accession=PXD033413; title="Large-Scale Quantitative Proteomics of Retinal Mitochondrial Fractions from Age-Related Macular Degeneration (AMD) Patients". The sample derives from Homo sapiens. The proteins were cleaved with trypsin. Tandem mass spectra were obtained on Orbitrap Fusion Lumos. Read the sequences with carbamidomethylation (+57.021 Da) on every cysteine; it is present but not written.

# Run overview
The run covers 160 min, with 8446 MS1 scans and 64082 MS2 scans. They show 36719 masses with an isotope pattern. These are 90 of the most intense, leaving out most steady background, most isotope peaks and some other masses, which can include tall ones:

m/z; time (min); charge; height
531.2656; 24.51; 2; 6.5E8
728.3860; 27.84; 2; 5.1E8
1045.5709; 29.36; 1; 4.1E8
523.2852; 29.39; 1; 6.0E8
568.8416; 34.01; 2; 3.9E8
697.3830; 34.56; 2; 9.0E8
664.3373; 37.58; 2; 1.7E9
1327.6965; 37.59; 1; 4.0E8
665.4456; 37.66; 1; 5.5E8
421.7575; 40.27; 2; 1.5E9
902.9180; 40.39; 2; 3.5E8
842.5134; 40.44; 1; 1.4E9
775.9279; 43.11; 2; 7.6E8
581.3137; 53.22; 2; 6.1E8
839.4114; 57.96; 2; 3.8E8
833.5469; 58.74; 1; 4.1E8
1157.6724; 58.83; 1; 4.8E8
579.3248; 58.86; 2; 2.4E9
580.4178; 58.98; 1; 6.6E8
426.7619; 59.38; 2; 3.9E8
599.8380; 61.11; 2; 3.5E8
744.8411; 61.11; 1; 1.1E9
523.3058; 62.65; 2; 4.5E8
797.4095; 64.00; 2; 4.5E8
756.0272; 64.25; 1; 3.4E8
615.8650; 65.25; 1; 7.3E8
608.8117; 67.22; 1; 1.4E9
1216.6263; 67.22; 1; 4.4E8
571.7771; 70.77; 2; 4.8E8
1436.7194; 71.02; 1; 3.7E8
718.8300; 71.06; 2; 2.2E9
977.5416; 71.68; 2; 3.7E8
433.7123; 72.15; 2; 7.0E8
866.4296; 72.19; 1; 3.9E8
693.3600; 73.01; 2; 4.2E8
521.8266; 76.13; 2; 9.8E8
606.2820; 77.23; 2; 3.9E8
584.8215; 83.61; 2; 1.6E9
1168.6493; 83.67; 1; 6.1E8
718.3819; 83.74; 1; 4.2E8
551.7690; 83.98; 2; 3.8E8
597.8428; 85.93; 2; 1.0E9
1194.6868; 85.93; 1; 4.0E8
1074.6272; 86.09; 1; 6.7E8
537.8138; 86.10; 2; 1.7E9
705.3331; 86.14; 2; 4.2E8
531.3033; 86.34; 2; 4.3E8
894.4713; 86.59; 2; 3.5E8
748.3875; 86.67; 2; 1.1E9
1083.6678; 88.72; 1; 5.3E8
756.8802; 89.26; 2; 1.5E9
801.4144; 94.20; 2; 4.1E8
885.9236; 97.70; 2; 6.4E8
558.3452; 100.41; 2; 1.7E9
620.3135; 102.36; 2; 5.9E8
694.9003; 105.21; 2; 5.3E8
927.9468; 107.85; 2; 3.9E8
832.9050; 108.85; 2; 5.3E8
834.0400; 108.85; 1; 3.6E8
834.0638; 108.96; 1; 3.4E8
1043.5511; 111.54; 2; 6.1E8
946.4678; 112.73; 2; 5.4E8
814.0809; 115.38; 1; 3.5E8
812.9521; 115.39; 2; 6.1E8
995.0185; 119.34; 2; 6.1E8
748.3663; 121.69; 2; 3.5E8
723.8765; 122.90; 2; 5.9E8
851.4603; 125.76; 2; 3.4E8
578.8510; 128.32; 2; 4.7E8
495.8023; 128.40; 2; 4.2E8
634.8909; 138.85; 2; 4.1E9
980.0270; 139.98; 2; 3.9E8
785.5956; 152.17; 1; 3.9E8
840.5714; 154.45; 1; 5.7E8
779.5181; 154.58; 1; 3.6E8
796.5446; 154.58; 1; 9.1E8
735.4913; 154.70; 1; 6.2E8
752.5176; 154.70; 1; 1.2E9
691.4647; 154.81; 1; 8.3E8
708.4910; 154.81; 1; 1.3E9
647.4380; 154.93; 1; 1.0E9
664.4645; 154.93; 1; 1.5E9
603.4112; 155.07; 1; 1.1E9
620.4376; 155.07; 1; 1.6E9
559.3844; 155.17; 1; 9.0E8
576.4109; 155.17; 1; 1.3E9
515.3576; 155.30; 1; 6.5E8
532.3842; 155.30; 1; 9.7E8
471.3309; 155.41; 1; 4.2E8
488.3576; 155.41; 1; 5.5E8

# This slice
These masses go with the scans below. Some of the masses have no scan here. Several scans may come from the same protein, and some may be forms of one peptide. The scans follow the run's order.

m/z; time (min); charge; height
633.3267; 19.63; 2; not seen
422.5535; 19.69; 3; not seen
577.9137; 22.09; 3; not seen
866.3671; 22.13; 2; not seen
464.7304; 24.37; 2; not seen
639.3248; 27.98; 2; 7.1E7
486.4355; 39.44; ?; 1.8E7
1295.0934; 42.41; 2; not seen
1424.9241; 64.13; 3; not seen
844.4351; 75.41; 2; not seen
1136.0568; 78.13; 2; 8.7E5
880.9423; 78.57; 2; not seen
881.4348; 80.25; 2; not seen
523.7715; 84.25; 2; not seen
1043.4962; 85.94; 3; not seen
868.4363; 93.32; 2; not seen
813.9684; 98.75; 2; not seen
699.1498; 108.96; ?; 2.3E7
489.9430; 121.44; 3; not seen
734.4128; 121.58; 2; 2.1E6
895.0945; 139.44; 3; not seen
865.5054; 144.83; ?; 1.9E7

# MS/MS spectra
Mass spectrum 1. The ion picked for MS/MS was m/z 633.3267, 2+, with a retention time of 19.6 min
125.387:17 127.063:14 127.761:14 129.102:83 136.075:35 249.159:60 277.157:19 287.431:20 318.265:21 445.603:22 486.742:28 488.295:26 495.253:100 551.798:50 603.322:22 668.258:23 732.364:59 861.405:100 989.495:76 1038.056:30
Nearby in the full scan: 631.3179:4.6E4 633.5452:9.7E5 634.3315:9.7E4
Call: YLKEEDANRK
Est. probability: 99%
Runners-up: none found
Source protein: Cell adhesion molecule 2 (CADM2, Q8N3J6)
Peaks accounted for:
488.295	y4
603.322	y5
732.364	y6
861.405	y7
989.495	y8
495.253	y8++
551.798	y9++
277.157	b2
129.102	y1-H2O
486.742	y8-NH3++
249.159	a2
136.075	immonium Y

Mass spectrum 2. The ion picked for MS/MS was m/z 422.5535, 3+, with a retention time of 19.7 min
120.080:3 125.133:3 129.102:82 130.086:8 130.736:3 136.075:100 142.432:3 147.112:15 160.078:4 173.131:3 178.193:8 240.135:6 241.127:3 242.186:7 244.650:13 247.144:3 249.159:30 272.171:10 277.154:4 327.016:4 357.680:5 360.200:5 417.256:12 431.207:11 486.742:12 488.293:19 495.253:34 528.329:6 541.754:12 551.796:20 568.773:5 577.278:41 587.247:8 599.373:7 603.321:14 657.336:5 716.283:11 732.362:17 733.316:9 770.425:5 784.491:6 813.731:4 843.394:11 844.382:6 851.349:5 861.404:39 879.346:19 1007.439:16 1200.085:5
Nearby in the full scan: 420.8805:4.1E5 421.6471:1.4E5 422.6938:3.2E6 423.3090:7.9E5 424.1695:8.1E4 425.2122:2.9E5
Same neutral mass as scan 1, at another charge and at about the same time. Recurring here: scan 1's b2, y4, y5, y6, y7, y8++ and y9++.
Call: YLKEEDANRK
Est. probability: 99%
Runners-up: none found
Source protein: Cell adhesion molecule 2 (CADM2, Q8N3J6)
Peaks accounted for:
147.112	y1
417.256	y3
488.293	y4
244.650	y4++
603.321	y5
732.362	y6
861.404	y7
431.207	y7++
495.253	y8++
551.796	y9++
277.154	b2
129.102	y1-H2O
130.086	y1-NH3
357.680	y6-H2O++
843.394	y7-H2O
844.382	y7-NH3
486.742	y8-NH3++
249.159	a2
242.186	int. LK
136.075	immonium Y

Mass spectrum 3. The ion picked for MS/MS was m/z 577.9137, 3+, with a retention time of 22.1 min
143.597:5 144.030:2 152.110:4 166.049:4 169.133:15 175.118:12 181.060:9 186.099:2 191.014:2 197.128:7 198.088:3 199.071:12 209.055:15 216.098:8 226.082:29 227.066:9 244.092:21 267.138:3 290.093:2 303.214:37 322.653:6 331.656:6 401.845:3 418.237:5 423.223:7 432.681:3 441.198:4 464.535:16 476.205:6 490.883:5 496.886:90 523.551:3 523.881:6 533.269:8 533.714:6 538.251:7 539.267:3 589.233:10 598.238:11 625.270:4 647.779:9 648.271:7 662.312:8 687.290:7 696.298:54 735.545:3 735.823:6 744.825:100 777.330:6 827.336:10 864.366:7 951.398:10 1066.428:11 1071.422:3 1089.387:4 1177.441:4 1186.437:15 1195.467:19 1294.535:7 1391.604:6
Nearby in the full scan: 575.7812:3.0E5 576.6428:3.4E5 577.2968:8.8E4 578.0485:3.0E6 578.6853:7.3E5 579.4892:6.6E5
Call: ENPPVEDSSDEDDKR
Est. probability: 99%
Runners-up: none found
Source protein: Dolichyl-diphosphooligosaccharide--protein glycosyltransferase subunit STT3B (STT3B, Q8TCJ2)
Peaks accounted for:
175.118	y1
303.214	y2
152.110	y2++
418.237	y3
533.269	y4
267.138	y4++
662.312	y5
331.656	y5++
777.330	y6
864.366	y7
432.681	y7++
951.398	y8
476.205	y8++
1066.428	y9
533.714	y9++
1195.467	y10
598.238	y10++
1294.535	y11
647.779	y11++
1391.604	y12
696.298	y12++
464.535	y12+++
744.825	y13++
496.886	y13+++
244.092	b2
143.597	y2-NH3++
322.653	y5-H2O++
1177.441	y10-H2O
589.233	y10-H2O++
687.290	y12-H2O++
735.823	y13-H2O++
226.082	b2-H2O
227.066	b2-NH3
216.098	a2
169.133	int. PV-CO
197.128	int. PV
423.223	int. PPVE
441.198	int. PVED
538.251	int. PPVED

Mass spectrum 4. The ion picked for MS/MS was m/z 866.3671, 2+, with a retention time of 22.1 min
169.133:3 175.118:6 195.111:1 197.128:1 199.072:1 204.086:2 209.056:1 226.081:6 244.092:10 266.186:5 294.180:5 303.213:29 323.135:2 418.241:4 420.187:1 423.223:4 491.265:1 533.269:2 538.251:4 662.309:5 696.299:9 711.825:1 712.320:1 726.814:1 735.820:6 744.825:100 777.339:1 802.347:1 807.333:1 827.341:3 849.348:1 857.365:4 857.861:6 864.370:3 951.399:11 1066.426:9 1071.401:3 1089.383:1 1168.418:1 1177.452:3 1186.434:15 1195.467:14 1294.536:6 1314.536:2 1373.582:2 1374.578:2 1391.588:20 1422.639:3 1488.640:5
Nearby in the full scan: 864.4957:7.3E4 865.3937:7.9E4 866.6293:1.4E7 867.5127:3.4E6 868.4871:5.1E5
Same neutral mass as scan 3, in a different charge state and at about the same time. The peaks in common include that scan's y7, y8, y9, y10, y11, y12, y12++ and y13++.
Call: ENPPVEDSSDEDDKR
Est. probability: 99%
Runners-up: none found
Source protein: Dolichyl-diphosphooligosaccharide--protein glycosyltransferase subunit STT3B (STT3B, Q8TCJ2)
Peaks accounted for:
175.118	y1
303.213	y2
418.241	y3
533.269	y4
662.309	y5
777.339	y6
864.370	y7
951.399	y8
1066.426	y9
1195.467	y10
1294.536	y11
1391.588	y12
696.299	y12++
1488.640	y13
744.825	y13++
244.092	b2
1177.452	y10-H2O
1373.582	y12-H2O
735.820	y13-H2O++
226.081	b2-H2O
323.135	b3-H2O
420.187	b4-H2O
857.365	prec-H2O++
857.861	prec-NH3++
169.133	int. PV-CO
195.111	int. PP
197.128	int. PV
294.180	int. PPV
423.223	int. PPVE
538.251	int. PPVED
1374.578	y12-H2O isotope

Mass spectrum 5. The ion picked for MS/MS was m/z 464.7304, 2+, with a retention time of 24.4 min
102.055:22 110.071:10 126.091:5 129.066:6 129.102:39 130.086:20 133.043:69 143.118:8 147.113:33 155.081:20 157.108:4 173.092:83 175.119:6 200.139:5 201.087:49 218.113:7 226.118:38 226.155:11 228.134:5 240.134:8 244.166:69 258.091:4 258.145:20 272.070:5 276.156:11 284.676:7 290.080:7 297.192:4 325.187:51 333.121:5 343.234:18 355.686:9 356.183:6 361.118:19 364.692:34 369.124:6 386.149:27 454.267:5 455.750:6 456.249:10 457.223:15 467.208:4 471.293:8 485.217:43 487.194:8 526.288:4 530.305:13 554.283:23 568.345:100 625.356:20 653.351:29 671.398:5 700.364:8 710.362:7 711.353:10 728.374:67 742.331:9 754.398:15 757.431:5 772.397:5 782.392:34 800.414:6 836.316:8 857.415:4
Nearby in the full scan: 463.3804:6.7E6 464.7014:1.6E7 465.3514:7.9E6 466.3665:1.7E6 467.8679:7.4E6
Call: AECPQVPK
Est. probability: 99%
Runners-up: none found
Source protein: Receptor for retinol uptake STRA6 (STRA6, Q9BX79)
Peaks accounted for:
147.113	y1
244.166	y2
343.234	y3
471.293	y4
568.345	y5
284.676	y5++
728.374	y6
364.692	y6++
857.415	y7
201.087	b2
361.118	b3
129.102	y1-H2O
130.086	y1-NH3
226.155	y2-H2O
454.267	y4-NH3
711.353	y6-NH3
173.092	a2
333.121	a3
200.139	int. QV-CO
226.118	int. PQ
228.134	int. QV
258.091	int. CP
272.070	int. EC-H2O
290.080	int. EC
325.187	int. PQV
386.149	int. CPQ
485.217	int. CPQV
102.055	immonium E
133.043	immonium C(cam)

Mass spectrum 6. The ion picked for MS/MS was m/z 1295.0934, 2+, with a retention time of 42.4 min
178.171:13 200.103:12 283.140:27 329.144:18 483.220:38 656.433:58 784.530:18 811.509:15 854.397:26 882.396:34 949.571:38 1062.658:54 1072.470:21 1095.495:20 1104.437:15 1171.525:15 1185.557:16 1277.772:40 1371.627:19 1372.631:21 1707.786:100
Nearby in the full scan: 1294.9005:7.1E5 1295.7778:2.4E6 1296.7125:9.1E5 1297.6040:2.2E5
Call: AQEAPGQAEPPAAAEVQGAGNEN(+0.98)EPR
Est. probability: 40%
Runners-up: AQEAPGQAEPPAAAEVQGAGN(+0.98)ENEPR (40%); AQEAPGQAEPPAAAEVQ(+0.98)GAGNENEPR (5%)
Source protein: Na(+)/H(+) exchange regulatory cofactor NHE-RF1 (NHERF1, O14745)
Fragments explained for the first candidate:
1072.470	y10
1171.525	y11
1371.627	y13
1707.786	y17
854.397	y17++
1095.495	y22++
200.103	b2
329.144	b3
882.396	b9
283.140	int. PGQ
483.220	int. PGQAE
1372.631	y13 isotope

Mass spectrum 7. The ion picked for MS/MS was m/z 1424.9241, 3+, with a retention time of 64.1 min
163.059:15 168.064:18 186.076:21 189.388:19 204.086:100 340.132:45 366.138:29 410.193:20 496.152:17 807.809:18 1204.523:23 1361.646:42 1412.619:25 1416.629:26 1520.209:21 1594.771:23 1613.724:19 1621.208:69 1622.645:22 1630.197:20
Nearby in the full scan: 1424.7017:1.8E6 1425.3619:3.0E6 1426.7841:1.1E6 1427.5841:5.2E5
Call: no reliable match

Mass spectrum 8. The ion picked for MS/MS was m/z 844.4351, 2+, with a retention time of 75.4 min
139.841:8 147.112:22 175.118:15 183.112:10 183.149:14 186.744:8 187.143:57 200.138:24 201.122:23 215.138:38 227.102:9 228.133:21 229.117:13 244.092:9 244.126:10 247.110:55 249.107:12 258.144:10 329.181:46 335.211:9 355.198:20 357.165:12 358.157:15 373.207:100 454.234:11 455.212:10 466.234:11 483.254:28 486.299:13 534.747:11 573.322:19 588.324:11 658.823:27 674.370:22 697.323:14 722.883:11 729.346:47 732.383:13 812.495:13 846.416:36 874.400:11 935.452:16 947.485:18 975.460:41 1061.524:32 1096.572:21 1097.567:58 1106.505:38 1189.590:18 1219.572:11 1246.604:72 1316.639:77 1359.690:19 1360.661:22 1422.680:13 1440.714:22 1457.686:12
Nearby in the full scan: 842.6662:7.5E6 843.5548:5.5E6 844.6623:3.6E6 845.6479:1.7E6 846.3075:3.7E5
Call: TLNLGQNCITSLPEK
Est. probability: 99%
Runners-up: none found
Source protein: Volume-regulated anion channel subunit LRRC8D (LRRC8D, Q7L1W4)
Peaks accounted for:
147.112	y1
373.207	y3
573.322	y5
674.370	y6
947.485	y8
1061.524	y9
1189.590	y10
1246.604	y11
1359.690	y12
215.138	b2
329.181	b3
258.144	y2-H2O
355.198	y3-H2O
187.143	a2

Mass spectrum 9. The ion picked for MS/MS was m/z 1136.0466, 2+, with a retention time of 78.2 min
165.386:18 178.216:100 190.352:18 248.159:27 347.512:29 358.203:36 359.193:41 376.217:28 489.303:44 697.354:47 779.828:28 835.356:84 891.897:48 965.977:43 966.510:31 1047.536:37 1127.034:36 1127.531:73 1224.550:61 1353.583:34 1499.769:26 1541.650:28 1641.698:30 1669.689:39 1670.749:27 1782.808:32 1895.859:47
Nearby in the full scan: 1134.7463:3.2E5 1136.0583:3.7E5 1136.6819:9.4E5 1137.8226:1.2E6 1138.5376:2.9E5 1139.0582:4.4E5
Call: PQDSLRPGEEDEGMQLLQTK
Est. probability: 90%
Runners-up: none found
Source protein: Receptor for retinol uptake STRA6 (STRA6, Q9BX79)
Peaks accounted for:
248.159	y2
376.217	y3
489.303	y4
1047.536	y9
965.977	y17++
697.354	b6
1224.550	b11
1353.583	b12
1541.650	b14
1669.689	b15
835.356	b15++
1782.808	b16
891.897	b16++
1895.859	b17
358.203	y3-H2O
359.193	y3-NH3
1641.698	a15
1127.034	prec-H2O++
1127.531	prec-NH3++

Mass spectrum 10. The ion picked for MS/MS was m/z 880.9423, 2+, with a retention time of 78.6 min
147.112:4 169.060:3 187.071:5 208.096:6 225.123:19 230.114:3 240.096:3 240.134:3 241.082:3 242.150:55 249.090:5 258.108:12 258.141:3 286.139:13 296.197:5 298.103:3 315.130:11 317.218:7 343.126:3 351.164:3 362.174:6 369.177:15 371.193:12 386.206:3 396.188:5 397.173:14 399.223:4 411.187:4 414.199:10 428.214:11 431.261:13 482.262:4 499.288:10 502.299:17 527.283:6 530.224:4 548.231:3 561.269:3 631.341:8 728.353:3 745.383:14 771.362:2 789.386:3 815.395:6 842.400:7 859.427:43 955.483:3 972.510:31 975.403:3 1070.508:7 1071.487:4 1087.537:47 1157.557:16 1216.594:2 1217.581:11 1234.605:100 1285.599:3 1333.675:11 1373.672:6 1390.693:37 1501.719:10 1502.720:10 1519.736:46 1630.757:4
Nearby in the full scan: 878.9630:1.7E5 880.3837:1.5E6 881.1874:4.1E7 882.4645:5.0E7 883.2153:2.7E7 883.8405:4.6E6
Call: IQEGVFDINNEANGIK
Est. probability: 99%
Runners-up: none found
Source protein: Ras-related protein Rab-2A (RAB2A, P61019)
Peaks accounted for:
147.112	y1
317.218	y3
431.261	y4
502.299	y5
631.341	y6
745.383	y7
859.427	y8
972.510	y9
1087.537	y10
1234.605	y11
1333.675	y12
1390.693	y13
1519.736	y14
242.150	b2
371.193	b3
428.214	b4
527.283	b5
728.353	y7-NH3
842.400	y8-NH3
955.483	y9-NH3
1070.508	y10-NH3
1216.594	y11-H2O
1217.581	y11-NH3
1373.672	y13-NH3
1502.720	y14-NH3
1630.757	y15-NH3
815.395	y15-H2O++
225.123	b2-NH3
411.187	b4-NH3
771.362	b7-H2O
499.288	a5
169.060	int. EG-H2O
187.071	int. EG
230.114	int. QE-CO
240.096	int. QE-H2O
258.108	int. QE
286.139	int. EGV
315.130	int. QEG
414.199	int. QEGV

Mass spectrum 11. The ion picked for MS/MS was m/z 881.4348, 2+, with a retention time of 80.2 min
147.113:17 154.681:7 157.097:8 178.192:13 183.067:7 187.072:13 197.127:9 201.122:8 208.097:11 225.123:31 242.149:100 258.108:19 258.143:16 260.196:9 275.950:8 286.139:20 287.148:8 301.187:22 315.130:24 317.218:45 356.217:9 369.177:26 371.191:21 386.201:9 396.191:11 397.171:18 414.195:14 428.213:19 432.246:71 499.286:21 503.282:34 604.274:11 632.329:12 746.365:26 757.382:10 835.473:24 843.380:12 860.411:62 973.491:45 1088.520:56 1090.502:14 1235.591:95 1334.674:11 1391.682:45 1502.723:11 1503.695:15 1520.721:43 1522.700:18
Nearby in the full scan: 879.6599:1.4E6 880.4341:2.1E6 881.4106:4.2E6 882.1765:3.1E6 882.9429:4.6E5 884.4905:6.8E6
Relative to scan 10, the neutral mass is about 0.98 Da heavier. Recurring here: that scan's b2, b3, b4, y1 and y3. Shifted by that mass: scan 10's y4 to 432.246, y5 to 503.282, y6 to 632.329, y7 to 746.365, y8 to 860.411.
Call: IQEGVFDINNEAN(+0.98)GIK
Est. probability: 99%
Runners-up: none found
Source protein: Ras-related protein Rab-2A (RAB2A, P61019)
Peaks accounted for:
147.113	y1
260.196	y2
317.218	y3
432.246	y4
503.282	y5
632.329	y6
746.365	y7
860.411	y8
973.491	y9
1088.520	y10
1235.591	y11
1334.674	y12
1391.682	y13
1520.721	y14
242.149	b2
371.191	b3
428.213	b4
843.380	y8-NH3
1502.723	y14-H2O
1503.695	y14-NH3
225.123	b2-NH3
157.097	int. GV
187.072	int. EG
258.108	int. QE
286.139	int. EGV
315.130	int. QEG
414.195	int. QEGV

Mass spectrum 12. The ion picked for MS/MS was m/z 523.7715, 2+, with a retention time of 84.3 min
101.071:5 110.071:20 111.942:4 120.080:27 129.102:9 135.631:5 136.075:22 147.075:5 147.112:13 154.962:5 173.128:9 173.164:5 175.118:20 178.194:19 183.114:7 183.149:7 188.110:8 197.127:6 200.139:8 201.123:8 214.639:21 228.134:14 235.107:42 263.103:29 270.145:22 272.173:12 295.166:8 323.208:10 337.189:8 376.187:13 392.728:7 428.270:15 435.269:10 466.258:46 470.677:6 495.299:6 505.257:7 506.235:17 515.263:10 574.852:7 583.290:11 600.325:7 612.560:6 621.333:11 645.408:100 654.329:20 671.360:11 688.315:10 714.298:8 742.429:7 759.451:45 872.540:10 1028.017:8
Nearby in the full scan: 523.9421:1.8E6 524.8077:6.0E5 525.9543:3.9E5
Call: DFLAGDRPR
Est. probability: 99%
Runners-up: none found
Source protein: Receptor for retinol uptake STRA6 (STRA6, Q9BX79)
Peaks accounted for:
175.118	y1
272.173	y2
428.270	y3
600.325	y5
671.360	y6
392.728	y7++
466.258	y8++
263.103	b2
376.187	b3
583.290	y5-NH3
654.329	y6-NH3
235.107	a2
515.263	prec-NH3++
120.080	immonium F

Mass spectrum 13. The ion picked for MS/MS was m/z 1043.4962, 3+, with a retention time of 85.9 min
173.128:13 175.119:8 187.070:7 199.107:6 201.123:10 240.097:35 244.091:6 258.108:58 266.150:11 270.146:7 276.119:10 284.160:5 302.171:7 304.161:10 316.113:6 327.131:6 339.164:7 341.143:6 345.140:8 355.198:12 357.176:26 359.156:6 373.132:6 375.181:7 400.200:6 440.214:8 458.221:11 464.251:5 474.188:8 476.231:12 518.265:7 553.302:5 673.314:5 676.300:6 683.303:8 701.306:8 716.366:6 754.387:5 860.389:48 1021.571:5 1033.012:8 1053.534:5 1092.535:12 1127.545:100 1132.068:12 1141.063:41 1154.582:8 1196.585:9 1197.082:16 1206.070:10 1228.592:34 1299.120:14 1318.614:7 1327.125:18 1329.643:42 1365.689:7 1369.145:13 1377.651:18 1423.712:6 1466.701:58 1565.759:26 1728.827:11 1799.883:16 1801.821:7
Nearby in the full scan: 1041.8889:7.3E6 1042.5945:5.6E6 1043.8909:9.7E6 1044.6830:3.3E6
Call: SSTVTGGEEPTPSVAYVHTTPGLPSGWEER
Est. probability: 99%
Runners-up: none found
Source protein: E3 ubiquitin-protein ligase NEDD4-like (NEDD4L, Q96PU5)
Peaks accounted for:
175.119	y1
304.161	y2
676.300	y5
860.389	y7
1127.545	y10
1228.592	y11
1466.701	y13
1565.759	y14
1728.827	y15
1799.883	y16
1092.535	y20++
1141.063	y21++
1327.125	y25++
1377.651	y26++
276.119	b3
476.231	b5
1033.012	y19-H2O++
1132.068	y21-H2O++
1196.585	y22-H2O++
1197.082	y22-NH3++
1318.614	y25-NH3++
1369.145	y26-NH3++
258.108	b3-H2O
357.176	b4-H2O
458.221	b5-H2O
701.306	b8-H2O
173.128	int. TV-CO
187.070	int. GE
199.107	int. PT
201.123	int. TV
244.091	int. GGE
266.150	int. PSV-H2O
284.160	int. PSV
302.171	int. TVT
316.113	int. GEE
345.140	int. TGGE
355.198	int. PSVA
373.132	int. GGEE

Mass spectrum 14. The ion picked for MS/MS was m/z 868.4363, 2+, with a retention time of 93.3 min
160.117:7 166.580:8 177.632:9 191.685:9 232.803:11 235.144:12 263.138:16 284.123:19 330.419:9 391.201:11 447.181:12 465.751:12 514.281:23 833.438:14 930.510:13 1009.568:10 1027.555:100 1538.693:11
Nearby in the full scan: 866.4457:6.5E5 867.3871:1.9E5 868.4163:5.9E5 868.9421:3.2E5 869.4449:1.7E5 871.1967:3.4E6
Call: VYYPADPPPYIDGIR
Est. probability: 90%
Runners-up: none found
Source protein: Calpain-7 (CAPN7, Q9Y6W3)
Peaks accounted for:
833.438	y7
930.510	y8
465.751	y8++
1027.555	y9
514.281	y9++
263.138	b2
235.144	a2
284.123	int. PAD

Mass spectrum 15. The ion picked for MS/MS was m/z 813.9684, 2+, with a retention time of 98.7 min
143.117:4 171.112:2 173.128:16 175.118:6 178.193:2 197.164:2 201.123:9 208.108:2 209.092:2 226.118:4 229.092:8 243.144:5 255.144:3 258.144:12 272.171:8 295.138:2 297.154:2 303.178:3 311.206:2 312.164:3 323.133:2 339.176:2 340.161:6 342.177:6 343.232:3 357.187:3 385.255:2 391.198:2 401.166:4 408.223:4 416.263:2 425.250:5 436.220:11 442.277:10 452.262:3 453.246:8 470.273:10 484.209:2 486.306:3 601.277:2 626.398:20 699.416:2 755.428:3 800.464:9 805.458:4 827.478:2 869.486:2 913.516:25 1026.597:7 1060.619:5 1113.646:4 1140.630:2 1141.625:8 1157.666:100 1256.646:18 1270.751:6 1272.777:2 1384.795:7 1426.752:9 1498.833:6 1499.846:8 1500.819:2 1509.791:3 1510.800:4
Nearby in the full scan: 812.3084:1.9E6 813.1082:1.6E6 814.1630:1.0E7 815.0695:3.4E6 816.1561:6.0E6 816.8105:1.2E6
Call: KNNLPFLTNVTLPR
Est. probability: 99%
Runners-up: none found
Source protein: Acyl-CoA:lysophosphatidylglycerol acyltransferase 1 (LPGAT1, Q92604)
Peaks accounted for:
175.118	y1
272.171	y2
385.255	y3
486.306	y4
699.416	y6
800.464	y7
1060.619	y9
1157.666	y10
1270.751	y11
1384.795	y12
1498.833	y13
243.144	b2
357.187	b3
470.273	b4
827.478	b7
1141.625	b10
255.144	y2-NH3
1140.630	y10-NH3
226.118	b2-NH3
339.176	b3-H2O
340.161	b3-NH3
452.262	b4-H2O
453.246	b4-NH3
442.277	a4
1113.646	a10
805.458	prec-NH3++
229.092	int. NN
342.177	int. NNL
1499.846	y13 isotope
Another precursor seems to contribute: TVGIDDLTGEPLIQR, charge 2, m/z 813.94; its peaks: b2 201.123, b3 258.144, y2 303.178, y3 416.263, y5 626.398, y9 1026.597, y11 1256.646, y13 1426.752

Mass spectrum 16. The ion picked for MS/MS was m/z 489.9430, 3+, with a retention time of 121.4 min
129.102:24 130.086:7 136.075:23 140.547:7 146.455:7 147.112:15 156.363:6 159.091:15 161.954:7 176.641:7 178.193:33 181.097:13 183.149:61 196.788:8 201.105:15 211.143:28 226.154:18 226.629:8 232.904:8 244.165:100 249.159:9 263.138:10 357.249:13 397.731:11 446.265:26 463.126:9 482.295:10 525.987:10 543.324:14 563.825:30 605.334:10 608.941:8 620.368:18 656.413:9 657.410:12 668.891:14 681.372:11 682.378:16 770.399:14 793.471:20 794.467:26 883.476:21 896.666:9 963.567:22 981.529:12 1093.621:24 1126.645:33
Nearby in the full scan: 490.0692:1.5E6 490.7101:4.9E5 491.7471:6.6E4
Call: MPLYGLHLWLPK
Est. probability: 99%
Runners-up: none found
Source protein: NADH-ubiquinone oxidoreductase chain 4 (MT-ND4, P03905)
Peaks accounted for:
147.112	y1
244.165	y2
357.249	y3
543.324	y4
656.413	y5
793.471	y6
963.567	y8
482.295	y8++
1126.645	y9
563.825	y9++
620.368	y10++
668.891	y11++
446.265	y11+++
129.102	y1-H2O
130.086	y1-NH3
226.154	y2-H2O
201.105	a2
183.149	int. PL-CO
211.143	int. PL
681.372	int. PLYGLH
136.075	immonium Y
159.091	immonium W

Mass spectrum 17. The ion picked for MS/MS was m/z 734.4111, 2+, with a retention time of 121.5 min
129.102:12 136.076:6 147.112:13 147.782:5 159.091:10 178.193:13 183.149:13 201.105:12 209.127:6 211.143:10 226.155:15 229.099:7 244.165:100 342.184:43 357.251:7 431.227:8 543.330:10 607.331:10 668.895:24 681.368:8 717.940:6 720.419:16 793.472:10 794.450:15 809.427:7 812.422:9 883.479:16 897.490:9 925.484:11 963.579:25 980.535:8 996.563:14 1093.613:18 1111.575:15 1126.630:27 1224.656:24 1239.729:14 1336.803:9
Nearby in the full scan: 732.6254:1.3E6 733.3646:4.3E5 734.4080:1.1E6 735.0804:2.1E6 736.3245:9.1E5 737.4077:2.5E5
Same neutral mass as scan 16, in a different charge state and at about the same time. The peaks in common include that scan's y1, y2, y3, y4, y6, y8, y9 and y11++.
Call: MPLYGLHLWLPK
Est. probability: 99%
Runners-up: none found
Source protein: NADH-ubiquinone oxidoreductase chain 4 (MT-ND4, P03905)
Peaks accounted for:
147.112	y1
244.165	y2
357.251	y3
543.330	y4
793.472	y6
963.579	y8
1126.630	y9
1239.729	y10
1336.803	y11
668.895	y11++
229.099	b2
342.184	b3
812.422	b7
925.484	b8
1111.575	b9
1224.656	b10
129.102	y1-H2O
226.155	y2-H2O
201.105	a2
183.149	int. PL-CO
211.143	int. PL
431.227	int. PLYG
681.368	int. PLYGLH
136.076	immonium Y
159.091	immonium W

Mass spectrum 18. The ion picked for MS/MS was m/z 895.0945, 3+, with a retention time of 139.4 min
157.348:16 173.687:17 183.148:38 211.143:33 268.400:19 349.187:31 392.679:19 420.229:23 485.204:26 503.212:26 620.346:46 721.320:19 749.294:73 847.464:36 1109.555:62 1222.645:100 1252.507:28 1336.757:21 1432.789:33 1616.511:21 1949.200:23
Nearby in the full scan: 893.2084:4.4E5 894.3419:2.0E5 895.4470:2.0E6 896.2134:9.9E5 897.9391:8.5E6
Call: QDSTAPSSTSSSDPILDFNISLAMAK
Est. probability: 90%
Runners-up: none found
Source protein: Na(+)/H(+) exchange regulatory cofactor NHE-RF1 (NHERF1, O14745)
Peaks accounted for:
349.187	y3
420.229	y4
620.346	y6
847.464	y8
1109.555	y10
1222.645	y11
1432.789	y13
503.212	b5
485.204	b5-H2O
183.148	int. PI-CO
211.143	int. PI

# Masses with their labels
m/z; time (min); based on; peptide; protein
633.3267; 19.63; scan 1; YLKEEDANRK; CADM2
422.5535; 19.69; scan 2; YLKEEDANRK; CADM2
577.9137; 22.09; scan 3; ENPPVEDSSDEDDKR; STT3B
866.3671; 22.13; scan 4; ENPPVEDSSDEDDKR; STT3B
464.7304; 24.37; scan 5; AECPQVPK; STRA6
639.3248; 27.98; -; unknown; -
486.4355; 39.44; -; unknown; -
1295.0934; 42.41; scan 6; AQEAPGQAEPPAAAEVQGAGNEN(+0.98)EPR (site uncertain); NHERF1
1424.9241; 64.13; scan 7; unknown; -
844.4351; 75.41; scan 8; TLNLGQNCITSLPEK; LRRC8D
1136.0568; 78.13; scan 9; PQDSLRPGEEDEGMQLLQTK; STRA6
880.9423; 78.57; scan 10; IQEGVFDINNEANGIK; RAB2A
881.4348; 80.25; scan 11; IQEGVFDINNEAN(+0.98)GIK; RAB2A
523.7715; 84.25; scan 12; DFLAGDRPR; STRA6
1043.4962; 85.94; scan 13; SSTVTGGEEPTPSVAYVHTTPGLPSGWEER; NEDD4L
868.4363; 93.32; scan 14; VYYPADPPPYIDGIR; CAPN7
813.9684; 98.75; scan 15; KNNLPFLTNVTLPR; LPGAT1
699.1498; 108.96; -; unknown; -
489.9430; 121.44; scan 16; MPLYGLHLWLPK; MT-ND4
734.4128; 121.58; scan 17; MPLYGLHLWLPK; MT-ND4
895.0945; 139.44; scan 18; QDSTAPSSTSSSDPILDFNISLAMAK; NHERF1
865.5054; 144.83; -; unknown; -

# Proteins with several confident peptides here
- Scans 5, 9 and 12: 3 peptides of Receptor for retinol uptake STRA6 (STRA6, Q9BX79). These scans cover residues 92-100, 192-199 and 602-621 of its 667 residues.
- Scans 6 and 18: 2 peptides of Na(+)/H(+) exchange regulatory cofactor NHE-RF1 (NHERF1, O14745). These scans cover residues 113-138 and 306-331 of its 358 residues.